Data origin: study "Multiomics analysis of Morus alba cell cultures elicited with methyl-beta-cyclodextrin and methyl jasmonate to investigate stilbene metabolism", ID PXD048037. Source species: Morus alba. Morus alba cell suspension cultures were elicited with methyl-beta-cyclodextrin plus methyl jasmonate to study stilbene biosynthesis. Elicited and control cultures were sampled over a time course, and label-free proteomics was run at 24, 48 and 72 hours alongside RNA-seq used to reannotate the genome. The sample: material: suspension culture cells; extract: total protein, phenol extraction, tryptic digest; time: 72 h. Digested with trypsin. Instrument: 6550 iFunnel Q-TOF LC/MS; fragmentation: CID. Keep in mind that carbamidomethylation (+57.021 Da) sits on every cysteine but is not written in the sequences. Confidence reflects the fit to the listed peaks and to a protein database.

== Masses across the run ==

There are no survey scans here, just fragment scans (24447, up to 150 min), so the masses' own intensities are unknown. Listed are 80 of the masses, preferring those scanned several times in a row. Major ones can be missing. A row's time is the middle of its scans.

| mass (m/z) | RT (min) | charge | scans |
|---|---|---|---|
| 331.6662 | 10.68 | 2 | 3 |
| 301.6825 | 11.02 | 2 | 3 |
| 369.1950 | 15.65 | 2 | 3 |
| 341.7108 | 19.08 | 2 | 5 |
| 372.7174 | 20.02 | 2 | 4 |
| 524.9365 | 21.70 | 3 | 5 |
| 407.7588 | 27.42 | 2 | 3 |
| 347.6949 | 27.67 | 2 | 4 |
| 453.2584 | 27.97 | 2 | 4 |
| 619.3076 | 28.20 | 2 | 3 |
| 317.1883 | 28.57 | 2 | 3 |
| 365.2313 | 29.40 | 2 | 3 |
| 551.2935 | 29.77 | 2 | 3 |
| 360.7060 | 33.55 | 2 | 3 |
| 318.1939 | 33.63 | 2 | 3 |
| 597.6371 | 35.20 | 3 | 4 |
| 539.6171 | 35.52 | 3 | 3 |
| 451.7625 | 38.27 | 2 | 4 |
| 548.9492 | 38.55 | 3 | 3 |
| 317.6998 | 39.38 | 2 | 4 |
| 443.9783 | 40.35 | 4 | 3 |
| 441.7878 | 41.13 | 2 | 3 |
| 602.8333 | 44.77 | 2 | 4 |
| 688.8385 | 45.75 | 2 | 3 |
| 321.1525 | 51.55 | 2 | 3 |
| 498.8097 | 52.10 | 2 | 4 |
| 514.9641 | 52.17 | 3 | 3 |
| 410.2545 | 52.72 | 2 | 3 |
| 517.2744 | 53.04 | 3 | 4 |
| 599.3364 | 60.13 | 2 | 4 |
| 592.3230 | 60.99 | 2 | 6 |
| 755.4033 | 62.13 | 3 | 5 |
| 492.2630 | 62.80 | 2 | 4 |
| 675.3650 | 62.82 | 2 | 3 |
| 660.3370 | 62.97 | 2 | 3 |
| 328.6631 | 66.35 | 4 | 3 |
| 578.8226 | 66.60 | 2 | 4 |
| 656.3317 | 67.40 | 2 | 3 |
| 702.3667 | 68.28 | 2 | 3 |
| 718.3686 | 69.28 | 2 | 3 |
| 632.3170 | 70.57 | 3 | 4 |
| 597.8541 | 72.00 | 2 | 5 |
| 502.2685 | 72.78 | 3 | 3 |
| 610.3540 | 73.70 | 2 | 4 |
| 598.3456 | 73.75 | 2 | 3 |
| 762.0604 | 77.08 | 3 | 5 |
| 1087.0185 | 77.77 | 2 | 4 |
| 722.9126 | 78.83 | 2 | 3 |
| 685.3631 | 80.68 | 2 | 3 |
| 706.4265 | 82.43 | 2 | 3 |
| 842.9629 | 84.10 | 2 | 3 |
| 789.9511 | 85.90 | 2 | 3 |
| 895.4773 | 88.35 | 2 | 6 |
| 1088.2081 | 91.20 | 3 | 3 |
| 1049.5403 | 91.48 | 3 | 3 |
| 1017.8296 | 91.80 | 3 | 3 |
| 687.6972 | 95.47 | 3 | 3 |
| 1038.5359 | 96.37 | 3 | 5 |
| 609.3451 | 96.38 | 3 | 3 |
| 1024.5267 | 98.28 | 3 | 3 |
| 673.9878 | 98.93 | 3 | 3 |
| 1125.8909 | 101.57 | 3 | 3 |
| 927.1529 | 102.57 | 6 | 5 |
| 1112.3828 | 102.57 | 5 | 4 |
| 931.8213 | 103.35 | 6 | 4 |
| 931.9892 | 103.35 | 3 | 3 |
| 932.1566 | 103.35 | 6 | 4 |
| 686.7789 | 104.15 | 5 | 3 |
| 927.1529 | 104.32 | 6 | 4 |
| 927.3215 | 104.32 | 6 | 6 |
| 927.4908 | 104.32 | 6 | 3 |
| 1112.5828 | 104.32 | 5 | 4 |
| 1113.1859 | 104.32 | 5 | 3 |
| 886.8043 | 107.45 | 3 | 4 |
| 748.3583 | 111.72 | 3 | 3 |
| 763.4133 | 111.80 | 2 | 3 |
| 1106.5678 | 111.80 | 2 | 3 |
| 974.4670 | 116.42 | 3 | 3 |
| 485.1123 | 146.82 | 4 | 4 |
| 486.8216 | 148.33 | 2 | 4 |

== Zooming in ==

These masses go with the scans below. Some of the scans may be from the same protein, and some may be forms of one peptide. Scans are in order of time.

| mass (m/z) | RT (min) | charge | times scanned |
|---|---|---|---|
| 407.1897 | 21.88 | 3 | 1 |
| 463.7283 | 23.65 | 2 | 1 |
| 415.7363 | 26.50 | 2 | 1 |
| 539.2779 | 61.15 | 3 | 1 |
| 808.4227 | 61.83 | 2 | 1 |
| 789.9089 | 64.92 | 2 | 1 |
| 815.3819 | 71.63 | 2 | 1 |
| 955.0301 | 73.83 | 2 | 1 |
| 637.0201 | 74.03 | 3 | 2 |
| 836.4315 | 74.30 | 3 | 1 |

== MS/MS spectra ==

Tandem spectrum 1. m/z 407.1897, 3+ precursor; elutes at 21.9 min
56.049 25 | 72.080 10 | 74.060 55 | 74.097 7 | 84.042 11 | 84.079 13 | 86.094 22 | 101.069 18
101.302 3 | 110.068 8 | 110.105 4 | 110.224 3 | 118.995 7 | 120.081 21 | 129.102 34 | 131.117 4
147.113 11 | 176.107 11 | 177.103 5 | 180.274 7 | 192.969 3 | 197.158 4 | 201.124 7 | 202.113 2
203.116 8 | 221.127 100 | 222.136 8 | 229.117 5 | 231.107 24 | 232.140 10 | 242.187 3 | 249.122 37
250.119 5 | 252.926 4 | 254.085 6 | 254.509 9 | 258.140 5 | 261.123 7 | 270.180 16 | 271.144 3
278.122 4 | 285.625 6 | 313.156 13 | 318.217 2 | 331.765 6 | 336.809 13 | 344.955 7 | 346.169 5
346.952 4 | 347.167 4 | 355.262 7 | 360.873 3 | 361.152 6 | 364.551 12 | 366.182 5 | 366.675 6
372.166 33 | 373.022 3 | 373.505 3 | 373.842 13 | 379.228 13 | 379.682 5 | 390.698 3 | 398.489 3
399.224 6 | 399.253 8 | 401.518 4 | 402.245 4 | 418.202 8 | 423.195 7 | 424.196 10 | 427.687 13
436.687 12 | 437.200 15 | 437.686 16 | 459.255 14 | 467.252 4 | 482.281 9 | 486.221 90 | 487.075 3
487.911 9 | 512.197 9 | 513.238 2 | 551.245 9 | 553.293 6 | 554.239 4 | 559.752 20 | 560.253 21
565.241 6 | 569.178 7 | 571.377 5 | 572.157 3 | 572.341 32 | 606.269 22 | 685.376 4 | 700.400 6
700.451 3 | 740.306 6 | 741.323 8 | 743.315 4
Ions assigned:
m/z 72.080: immonium V
m/z 74.060: a1
m/z 120.081: immonium F
m/z 201.124: int. VE-CO
m/z 221.127: a2
m/z 229.117: int. VE
m/z 232.140: y2
m/z 249.122: b2
m/z 347.167: y3
m/z 372.166: y7^2
m/z 373.505: y10^3
m/z 401.518: p-NH3^3
m/z 418.202: y4
m/z 423.195: int. VEHG
m/z 427.687: y8-H2O^2
m/z 436.687: y8^2
m/z 437.200: b8^2
m/z 486.221: y9^2
m/z 551.245: y10-NH3^2
m/z 559.752: y10^2
m/z 560.253: y10^2 M+1
m/z 606.269: y6
m/z 743.315: y7
First choice: TFVEHGMADGR
Match confidence: firm, 99%
Source protein: monodehydroascorbate reductase (NADH) (L484_024220, W9QH91, Morus notabilis)

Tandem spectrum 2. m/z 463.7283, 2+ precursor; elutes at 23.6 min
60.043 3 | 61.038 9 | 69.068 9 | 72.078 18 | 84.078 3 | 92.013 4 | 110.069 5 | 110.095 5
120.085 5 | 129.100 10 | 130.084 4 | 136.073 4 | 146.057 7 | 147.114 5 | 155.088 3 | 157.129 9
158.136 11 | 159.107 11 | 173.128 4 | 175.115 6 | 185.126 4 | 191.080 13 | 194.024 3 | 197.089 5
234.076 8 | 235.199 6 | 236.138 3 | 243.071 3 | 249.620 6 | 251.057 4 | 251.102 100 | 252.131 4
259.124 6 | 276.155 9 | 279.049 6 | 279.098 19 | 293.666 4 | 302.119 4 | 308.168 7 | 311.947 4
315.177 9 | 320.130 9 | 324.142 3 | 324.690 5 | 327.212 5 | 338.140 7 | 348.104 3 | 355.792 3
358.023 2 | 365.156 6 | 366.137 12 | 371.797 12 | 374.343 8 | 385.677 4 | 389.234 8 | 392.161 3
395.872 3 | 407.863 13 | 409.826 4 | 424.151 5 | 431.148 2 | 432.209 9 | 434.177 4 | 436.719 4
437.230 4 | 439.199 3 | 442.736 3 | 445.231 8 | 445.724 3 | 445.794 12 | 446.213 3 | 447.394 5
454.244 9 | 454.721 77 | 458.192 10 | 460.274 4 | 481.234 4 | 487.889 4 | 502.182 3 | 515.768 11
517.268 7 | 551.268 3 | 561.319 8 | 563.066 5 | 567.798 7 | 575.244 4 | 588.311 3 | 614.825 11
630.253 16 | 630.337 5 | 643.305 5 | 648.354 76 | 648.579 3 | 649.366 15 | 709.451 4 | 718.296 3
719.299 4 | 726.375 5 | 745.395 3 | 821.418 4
Ions assigned:
m/z 60.043: immonium S
m/z 130.084: y1-NH3
m/z 136.073: immonium Y
m/z 147.114: y1
m/z 251.102: a2
m/z 276.155: y2
m/z 279.098: b2
m/z 338.140: a3
m/z 366.137: b3
m/z 389.234: y3
m/z 454.721: p-H2O^2
m/z 460.274: y4
m/z 561.319: y5
m/z 630.337: y6-H2O
m/z 648.354: y6
First choice: DYSTALEK
Match confidence: firm, 99%
Source protein: Endoglucanase (L484_015352, W9RC29, Morus notabilis)

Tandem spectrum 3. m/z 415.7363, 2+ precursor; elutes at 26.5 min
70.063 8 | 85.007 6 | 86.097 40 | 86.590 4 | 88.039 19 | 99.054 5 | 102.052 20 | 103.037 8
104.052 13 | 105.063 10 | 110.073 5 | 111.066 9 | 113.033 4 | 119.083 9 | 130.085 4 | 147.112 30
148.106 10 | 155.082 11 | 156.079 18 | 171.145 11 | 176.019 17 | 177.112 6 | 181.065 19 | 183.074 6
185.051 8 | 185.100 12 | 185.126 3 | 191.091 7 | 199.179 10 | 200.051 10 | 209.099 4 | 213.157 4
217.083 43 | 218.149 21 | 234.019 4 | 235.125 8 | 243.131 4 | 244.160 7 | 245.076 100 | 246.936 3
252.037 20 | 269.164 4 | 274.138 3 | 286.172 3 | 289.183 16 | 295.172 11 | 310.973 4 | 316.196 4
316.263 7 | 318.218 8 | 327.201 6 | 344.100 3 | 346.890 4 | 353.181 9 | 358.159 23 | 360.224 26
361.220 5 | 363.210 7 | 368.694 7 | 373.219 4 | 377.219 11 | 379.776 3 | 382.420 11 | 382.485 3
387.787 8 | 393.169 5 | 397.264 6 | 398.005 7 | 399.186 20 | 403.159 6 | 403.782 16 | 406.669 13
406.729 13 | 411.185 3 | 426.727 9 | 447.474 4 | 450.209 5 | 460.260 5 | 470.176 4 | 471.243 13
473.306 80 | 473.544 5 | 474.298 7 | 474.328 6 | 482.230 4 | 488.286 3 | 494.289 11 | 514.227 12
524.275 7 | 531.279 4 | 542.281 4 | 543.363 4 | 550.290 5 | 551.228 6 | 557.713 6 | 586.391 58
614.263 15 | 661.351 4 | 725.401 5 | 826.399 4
Ions assigned:
m/z 86.097: immonium L/I
m/z 130.085: y1-NH3
m/z 147.112: y1
m/z 218.149: y2
m/z 243.131: b2
m/z 289.183: y3
m/z 360.224: y4
m/z 406.729: p-H2O^2
m/z 471.243: b4
m/z 524.275: b5-H2O
m/z 542.281: b5
First choice: ELVEAAAK
Match confidence: good, 95%
Source protein: glycine--tRNA ligase (L484_005377, W9RN12, Morus notabilis)

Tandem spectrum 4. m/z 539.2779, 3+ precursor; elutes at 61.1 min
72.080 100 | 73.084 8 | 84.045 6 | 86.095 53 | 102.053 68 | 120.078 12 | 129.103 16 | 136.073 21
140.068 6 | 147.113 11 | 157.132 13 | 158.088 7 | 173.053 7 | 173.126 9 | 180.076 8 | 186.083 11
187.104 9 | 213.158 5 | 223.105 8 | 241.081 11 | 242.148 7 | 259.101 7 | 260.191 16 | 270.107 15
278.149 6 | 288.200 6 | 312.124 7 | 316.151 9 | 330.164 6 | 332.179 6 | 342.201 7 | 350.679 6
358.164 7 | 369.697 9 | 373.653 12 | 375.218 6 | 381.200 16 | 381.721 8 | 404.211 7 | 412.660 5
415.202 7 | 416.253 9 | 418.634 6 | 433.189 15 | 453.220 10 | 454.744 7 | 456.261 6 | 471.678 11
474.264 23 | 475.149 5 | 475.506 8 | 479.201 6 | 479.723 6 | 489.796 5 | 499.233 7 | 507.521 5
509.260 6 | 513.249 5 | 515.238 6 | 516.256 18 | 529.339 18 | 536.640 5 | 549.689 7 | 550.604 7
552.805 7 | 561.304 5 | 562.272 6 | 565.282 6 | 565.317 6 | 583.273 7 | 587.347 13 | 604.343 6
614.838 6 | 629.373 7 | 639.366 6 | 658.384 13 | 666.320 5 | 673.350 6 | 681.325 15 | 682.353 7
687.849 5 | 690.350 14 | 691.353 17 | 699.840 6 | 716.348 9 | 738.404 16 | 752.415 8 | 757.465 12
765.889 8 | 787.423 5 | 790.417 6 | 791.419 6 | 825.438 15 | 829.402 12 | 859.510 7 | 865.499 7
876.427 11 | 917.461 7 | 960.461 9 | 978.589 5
Ions assigned:
m/z 72.080: immonium V
m/z 73.084: immonium V M+1
m/z 84.045: immonium E-H2O
m/z 86.095: immonium L/I
m/z 102.053: immonium E
m/z 158.088: y1-NH3
m/z 242.148: b2
m/z 316.151: int. SVE
m/z 342.201: int. LDI
m/z 456.261: y4-H2O
m/z 474.264: y4
m/z 583.273: b6-H2O
m/z 587.347: y5
m/z 658.384: y6
m/z 682.353: b7-H2O
m/z 687.849: y13^2
m/z 787.423: y7
m/z 829.402: b8
First choice: LQNASSVEEALDIAR
Match confidence: good, 90%
Source protein: monodehydroascorbate reductase (NADH) (L484_024220, W9QH91, Morus notabilis)

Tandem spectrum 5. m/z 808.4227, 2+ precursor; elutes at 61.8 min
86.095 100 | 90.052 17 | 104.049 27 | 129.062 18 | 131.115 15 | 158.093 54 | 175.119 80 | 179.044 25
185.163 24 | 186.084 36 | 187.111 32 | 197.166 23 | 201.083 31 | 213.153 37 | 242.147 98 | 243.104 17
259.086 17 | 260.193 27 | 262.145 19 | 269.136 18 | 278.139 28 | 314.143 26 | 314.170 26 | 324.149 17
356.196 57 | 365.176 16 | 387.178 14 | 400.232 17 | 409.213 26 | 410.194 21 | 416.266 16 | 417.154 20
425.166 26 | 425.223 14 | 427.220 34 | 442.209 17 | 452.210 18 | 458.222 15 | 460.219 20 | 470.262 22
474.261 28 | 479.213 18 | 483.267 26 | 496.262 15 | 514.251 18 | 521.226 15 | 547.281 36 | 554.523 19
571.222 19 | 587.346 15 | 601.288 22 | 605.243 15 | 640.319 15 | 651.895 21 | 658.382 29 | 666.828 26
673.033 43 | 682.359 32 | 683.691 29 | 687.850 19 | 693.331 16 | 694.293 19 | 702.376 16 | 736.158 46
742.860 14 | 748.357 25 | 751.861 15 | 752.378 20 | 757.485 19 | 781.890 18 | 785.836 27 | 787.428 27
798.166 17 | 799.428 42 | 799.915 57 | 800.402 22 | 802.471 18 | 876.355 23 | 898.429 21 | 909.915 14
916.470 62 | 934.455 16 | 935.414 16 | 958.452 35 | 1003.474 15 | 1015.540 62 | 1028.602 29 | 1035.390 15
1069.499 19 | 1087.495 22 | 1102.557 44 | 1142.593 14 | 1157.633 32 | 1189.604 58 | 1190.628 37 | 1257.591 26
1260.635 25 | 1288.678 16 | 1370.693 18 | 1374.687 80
The same neutral mass as scan 4, in a different charge state. Shared peaks include that scan's b2, y4, y5, y6, y7 and y13^2.
Ions assigned:
m/z 86.095: immonium L/I
m/z 158.093: y1-NH3
m/z 175.119: y1
m/z 242.147: b2
m/z 314.143: int. QNA
m/z 314.170: int. EAL
m/z 356.196: b3
m/z 409.213: b4-H2O
m/z 474.261: y4
m/z 587.346: y5
m/z 601.288: b6
m/z 658.382: y6
m/z 682.359: b7-H2O
m/z 687.850: y13^2
m/z 742.860: y14-H2O^2
m/z 787.428: y7
m/z 799.428: p-H2O^2
m/z 799.915: p-NH3^2
m/z 916.470: y8
m/z 958.452: b9
m/z 1015.540: y9
m/z 1102.557: y10
m/z 1189.604: y11
m/z 1257.591: b12
m/z 1260.635: y12
m/z 1370.693: b13
m/z 1374.687: y13
First choice: LQNASSVEEALDIAR
Match confidence: firm, 99%
Source protein: monodehydroascorbate reductase (NADH) (L484_024220, W9QH91, Morus notabilis)

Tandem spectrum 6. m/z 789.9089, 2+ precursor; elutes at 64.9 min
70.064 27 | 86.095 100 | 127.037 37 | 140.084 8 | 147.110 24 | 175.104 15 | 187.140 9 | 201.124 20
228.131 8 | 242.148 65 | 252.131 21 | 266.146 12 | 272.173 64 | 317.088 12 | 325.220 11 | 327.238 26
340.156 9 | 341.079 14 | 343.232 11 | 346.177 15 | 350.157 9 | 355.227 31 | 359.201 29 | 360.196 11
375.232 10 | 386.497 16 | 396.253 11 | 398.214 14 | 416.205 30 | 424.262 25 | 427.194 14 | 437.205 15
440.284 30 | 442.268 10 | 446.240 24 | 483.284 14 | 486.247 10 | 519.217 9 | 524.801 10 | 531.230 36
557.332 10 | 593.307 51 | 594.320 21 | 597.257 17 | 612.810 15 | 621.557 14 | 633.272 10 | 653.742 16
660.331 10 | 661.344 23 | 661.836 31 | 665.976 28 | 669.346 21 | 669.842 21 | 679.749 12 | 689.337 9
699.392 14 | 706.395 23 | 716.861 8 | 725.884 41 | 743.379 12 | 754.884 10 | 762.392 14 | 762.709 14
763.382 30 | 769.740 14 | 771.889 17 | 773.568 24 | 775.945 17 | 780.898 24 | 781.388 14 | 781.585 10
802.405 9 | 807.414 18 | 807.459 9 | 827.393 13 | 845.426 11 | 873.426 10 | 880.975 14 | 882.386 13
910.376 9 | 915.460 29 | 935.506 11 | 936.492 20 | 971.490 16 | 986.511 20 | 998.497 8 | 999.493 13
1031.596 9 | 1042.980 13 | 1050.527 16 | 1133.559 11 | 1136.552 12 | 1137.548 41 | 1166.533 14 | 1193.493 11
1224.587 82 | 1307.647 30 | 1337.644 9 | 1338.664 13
Ions assigned:
m/z 70.064: immonium P
m/z 86.095: immonium L/I
m/z 201.124: int. LS
m/z 242.148: b3
m/z 272.173: y2
m/z 327.238: a4
m/z 355.227: b4
m/z 359.201: y3
m/z 424.262: b5-H2O
m/z 442.268: b5
m/z 446.240: y4
m/z 593.307: y5
m/z 660.331: y12-H2O^2
m/z 669.346: y12^2
m/z 669.842: y12^2 M+1
m/z 706.395: y6
m/z 716.861: y13-H2O^2
m/z 725.884: y13^2
m/z 780.898: p-H2O^2
m/z 781.388: p-NH3^2
m/z 873.426: b9
m/z 935.506: y8
m/z 986.511: b10
m/z 1050.527: y9
m/z 1137.548: y10
m/z 1224.587: y11
m/z 1307.647: b13
m/z 1337.644: y12
First choice: AGLLSSDQTLFSSPR
Match confidence: firm, 99%
Source protein: Peroxidase (L484_013081, W9RCB0, Morus notabilis)

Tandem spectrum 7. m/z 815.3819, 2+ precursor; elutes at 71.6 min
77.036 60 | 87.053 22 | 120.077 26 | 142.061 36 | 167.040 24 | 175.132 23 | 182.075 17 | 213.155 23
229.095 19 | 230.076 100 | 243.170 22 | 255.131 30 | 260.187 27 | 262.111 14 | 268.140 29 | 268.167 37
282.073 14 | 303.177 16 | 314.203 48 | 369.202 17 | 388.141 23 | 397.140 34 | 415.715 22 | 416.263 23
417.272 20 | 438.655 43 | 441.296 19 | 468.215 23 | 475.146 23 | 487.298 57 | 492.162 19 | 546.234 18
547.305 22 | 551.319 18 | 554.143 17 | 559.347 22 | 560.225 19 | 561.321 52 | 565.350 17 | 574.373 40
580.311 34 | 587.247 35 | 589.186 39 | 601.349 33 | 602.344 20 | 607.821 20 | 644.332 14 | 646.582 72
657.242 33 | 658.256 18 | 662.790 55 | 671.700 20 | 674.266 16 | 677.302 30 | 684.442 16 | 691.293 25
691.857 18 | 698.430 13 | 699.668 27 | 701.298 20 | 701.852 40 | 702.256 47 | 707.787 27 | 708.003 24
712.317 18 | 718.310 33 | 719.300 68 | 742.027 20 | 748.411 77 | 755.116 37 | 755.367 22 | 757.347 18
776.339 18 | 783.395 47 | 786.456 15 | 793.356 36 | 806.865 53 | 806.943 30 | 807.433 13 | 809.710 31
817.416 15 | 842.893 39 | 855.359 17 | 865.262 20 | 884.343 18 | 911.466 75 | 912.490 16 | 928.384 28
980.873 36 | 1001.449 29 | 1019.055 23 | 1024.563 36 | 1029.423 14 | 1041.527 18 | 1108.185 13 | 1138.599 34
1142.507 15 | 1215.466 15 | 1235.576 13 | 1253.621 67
Ions assigned:
m/z 230.076: b2
m/z 303.177: y2
m/z 416.263: y3
m/z 475.146: b4-NH3
m/z 487.298: y4
m/z 589.186: b5-NH3
m/z 601.349: y5
m/z 691.857: y11-H2O^2
m/z 701.298: b6-H2O
m/z 719.300: b6
m/z 748.411: y6
m/z 806.865: p-NH3^2
m/z 911.466: y7
m/z 1024.563: y8
m/z 1029.423: b8
m/z 1138.599: y9
m/z 1253.621: y10
First choice: NDFDNLYFNALQR
Match confidence: good, 90%
Source protein: Peroxidase (L484_013081, W9RCB0, Morus notabilis)

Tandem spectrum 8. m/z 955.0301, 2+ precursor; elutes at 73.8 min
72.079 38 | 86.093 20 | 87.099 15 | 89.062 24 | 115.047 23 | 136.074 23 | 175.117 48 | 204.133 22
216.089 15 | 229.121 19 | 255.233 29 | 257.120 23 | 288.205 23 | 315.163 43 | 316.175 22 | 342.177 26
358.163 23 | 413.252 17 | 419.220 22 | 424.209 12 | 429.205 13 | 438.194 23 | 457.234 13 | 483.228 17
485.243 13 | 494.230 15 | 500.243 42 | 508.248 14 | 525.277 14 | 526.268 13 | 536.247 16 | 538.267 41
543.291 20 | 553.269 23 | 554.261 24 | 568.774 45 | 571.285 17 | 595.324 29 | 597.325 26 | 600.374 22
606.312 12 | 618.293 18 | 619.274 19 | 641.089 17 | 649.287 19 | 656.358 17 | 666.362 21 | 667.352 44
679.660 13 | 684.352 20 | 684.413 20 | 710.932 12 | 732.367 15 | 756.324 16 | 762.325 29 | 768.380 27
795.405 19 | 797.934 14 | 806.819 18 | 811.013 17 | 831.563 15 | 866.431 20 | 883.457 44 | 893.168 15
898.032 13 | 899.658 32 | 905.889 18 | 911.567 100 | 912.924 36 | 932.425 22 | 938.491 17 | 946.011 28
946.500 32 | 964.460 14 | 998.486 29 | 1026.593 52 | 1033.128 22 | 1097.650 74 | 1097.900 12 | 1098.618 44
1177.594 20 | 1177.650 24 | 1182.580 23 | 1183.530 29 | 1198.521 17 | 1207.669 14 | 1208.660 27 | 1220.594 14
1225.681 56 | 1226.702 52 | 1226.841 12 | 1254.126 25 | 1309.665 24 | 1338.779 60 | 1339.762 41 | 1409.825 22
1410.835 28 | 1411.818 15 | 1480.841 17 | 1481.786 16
Ions assigned:
m/z 72.079: immonium V
m/z 175.117: y1
m/z 288.205: y2
m/z 315.163: b3
m/z 429.205: b4
m/z 483.228: b5-NH3
m/z 500.243: b5
m/z 553.269: b6-H2O
m/z 554.261: b6-NH3
m/z 571.285: b6
m/z 600.374: y6
m/z 666.362: b7-H2O
m/z 667.352: b7-NH3
m/z 684.352: b7
m/z 795.405: b8-NH3
m/z 797.934: y16^2
m/z 866.431: b9-NH3
m/z 883.457: b9
m/z 911.567: y9
m/z 946.011: p-H2O^2
m/z 946.500: p-NH3^2
m/z 998.486: b10
m/z 1026.593: y10
m/z 1097.650: y11
m/z 1207.669: y12-H2O
m/z 1208.660: y12-NH3
m/z 1225.681: y12
m/z 1309.665: b13
m/z 1338.779: y13
m/z 1409.825: y14
m/z 1410.835: y14 M+1
m/z 1480.841: y15
First choice: NTVNAALQADPTLAAGLIR
Match confidence: firm, 99%
Source protein: Peroxidase (L484_013081, W9RCB0, Morus notabilis)

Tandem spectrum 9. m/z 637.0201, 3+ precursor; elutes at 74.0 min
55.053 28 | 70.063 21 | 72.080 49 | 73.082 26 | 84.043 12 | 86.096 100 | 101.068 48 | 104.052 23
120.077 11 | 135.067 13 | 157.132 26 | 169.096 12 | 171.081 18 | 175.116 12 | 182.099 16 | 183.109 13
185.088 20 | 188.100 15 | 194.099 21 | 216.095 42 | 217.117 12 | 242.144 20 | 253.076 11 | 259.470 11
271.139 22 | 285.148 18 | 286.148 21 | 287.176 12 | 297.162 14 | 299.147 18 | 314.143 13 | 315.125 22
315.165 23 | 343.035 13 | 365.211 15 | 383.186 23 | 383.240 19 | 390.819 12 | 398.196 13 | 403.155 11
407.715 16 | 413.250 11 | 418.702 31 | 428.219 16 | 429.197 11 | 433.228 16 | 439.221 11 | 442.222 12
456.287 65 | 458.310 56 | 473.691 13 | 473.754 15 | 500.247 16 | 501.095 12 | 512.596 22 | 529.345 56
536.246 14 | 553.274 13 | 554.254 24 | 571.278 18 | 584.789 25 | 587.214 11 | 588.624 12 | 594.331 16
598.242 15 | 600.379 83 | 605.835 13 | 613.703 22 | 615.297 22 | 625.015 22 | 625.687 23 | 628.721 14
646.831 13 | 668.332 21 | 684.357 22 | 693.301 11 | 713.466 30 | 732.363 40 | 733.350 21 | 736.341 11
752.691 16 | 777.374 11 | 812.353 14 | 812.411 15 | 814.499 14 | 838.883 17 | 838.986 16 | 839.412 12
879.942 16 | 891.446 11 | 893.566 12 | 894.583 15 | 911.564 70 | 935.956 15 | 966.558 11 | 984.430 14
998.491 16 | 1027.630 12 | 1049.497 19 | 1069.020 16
Same neutral mass as scan 8, in a different charge state and at about the same time. Shared peaks include scan 8's b3, b5, b6, b7, b10, y1, y6 and y9.
Ions assigned:
m/z 70.063: immonium P
m/z 72.080: immonium V
m/z 84.043: immonium Q-NH3
m/z 86.096: immonium L/I
m/z 175.116: y1
m/z 188.100: a2
m/z 216.095: b2
m/z 287.176: a3
m/z 315.165: b3
m/z 456.287: y9^2
m/z 458.310: y4
m/z 500.247: b5
m/z 529.345: y5
m/z 553.274: b6-H2O
m/z 554.254: b6-NH3
m/z 571.278: b6
m/z 600.379: y6
m/z 684.357: b7
m/z 713.466: y7
m/z 812.411: b8
m/z 814.499: y8
m/z 838.986: y17-NH3^2
m/z 893.566: y9-H2O
m/z 911.564: y9
m/z 998.491: b10
First choice: NTVNAALQADPTLAAGLIR
Match confidence: firm, 99%
Source protein: Peroxidase (L484_013081, W9RCB0, Morus notabilis)

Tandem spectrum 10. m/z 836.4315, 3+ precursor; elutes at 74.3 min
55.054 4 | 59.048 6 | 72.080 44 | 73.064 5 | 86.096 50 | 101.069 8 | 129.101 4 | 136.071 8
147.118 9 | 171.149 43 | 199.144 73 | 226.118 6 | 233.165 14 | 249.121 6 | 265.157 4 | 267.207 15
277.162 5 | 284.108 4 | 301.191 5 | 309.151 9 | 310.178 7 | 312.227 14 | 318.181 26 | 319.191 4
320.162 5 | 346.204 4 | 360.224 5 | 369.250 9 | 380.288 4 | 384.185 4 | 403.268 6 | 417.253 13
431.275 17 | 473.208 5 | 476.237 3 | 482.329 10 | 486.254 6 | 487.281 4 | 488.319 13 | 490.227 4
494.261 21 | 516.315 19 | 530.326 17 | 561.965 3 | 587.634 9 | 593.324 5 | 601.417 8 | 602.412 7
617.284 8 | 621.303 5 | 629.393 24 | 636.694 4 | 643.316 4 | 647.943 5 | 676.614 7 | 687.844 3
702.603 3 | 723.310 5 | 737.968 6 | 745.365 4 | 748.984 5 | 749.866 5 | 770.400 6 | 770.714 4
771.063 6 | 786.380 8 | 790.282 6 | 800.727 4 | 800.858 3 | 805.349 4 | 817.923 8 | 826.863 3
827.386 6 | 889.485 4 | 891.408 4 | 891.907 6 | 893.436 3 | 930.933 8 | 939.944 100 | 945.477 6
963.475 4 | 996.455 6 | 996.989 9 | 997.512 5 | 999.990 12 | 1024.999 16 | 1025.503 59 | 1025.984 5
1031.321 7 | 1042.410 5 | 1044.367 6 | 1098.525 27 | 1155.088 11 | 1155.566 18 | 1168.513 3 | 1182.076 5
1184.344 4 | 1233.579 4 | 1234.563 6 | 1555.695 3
Ions assigned:
m/z 72.080: immonium V
m/z 86.096: immonium L/I
m/z 129.101: y1-H2O
m/z 171.149: a2
m/z 199.144: b2
m/z 226.118: int. PGA
m/z 310.178: y2
m/z 312.227: b3
m/z 318.181: int. IFG
m/z 488.319: a5
m/z 490.227: int. PGAYT
m/z 494.261: y4
m/z 516.315: b5
m/z 593.324: y5
m/z 617.284: y10^2
m/z 629.393: b6
m/z 827.386: y14^2
m/z 891.408: y16^2
m/z 891.907: y16^2 M+1
m/z 930.933: y17-H2O^2
m/z 939.944: y17^2
m/z 1024.999: y19^2
m/z 1098.525: y20^2
m/z 1155.088: y21^2
m/z 1233.579: y10
First choice: VVIFGLPGAYTGVCSQQHVPSYK
Match confidence: firm, 98%
Source protein: Glutaredoxin-dependent peroxiredoxin (L484_007342, W9QVC2, Morus notabilis)

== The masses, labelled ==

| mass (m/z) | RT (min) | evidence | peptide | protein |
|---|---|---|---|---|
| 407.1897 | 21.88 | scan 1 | TFVEHGMADGR | monodehydroascorbate reductase (NADH) (W9QH91) |
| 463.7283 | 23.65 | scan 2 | DYSTALEK | Endoglucanase (W9RC29) |
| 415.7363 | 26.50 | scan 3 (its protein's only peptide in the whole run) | ELVEAAAK | glycine--tRNA ligase (W9RN12) (rests on one peptide) |
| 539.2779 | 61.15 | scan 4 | LQNASSVEEALDIAR | monodehydroascorbate reductase (NADH) (W9QH91) |
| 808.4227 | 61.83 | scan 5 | LQNASSVEEALDIAR | monodehydroascorbate reductase (NADH) (W9QH91) |
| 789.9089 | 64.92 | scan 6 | AGLLSSDQTLFSSPR | Peroxidase (W9RCB0) |
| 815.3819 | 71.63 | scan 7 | NDFDNLYFNALQR | Peroxidase (W9RCB0) |
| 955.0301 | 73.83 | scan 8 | NTVNAALQADPTLAAGLIR | Peroxidase (W9RCB0) |
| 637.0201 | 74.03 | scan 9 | NTVNAALQADPTLAAGLIR | Peroxidase (W9RCB0) |
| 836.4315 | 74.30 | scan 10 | VVIFGLPGAYTGVCSQQHVPSYK | Glutaredoxin-dependent peroxiredoxin (W9QVC2) |

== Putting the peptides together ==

- Scans 1, 4 and 5: 2 peptides of monodehydroascorbate reductase (NADH) (L484_024220, W9QH91, Morus notabilis). These scans cover residues 72-82 and 468-482 of its 491 residues.
- Scans 6, 7, 8 and 9: 3 peptides of Peroxidase (L484_013081, W9RCB0, Morus notabilis). These scans cover residues 74-92, 271-283 and 285-299 of its 370 residues.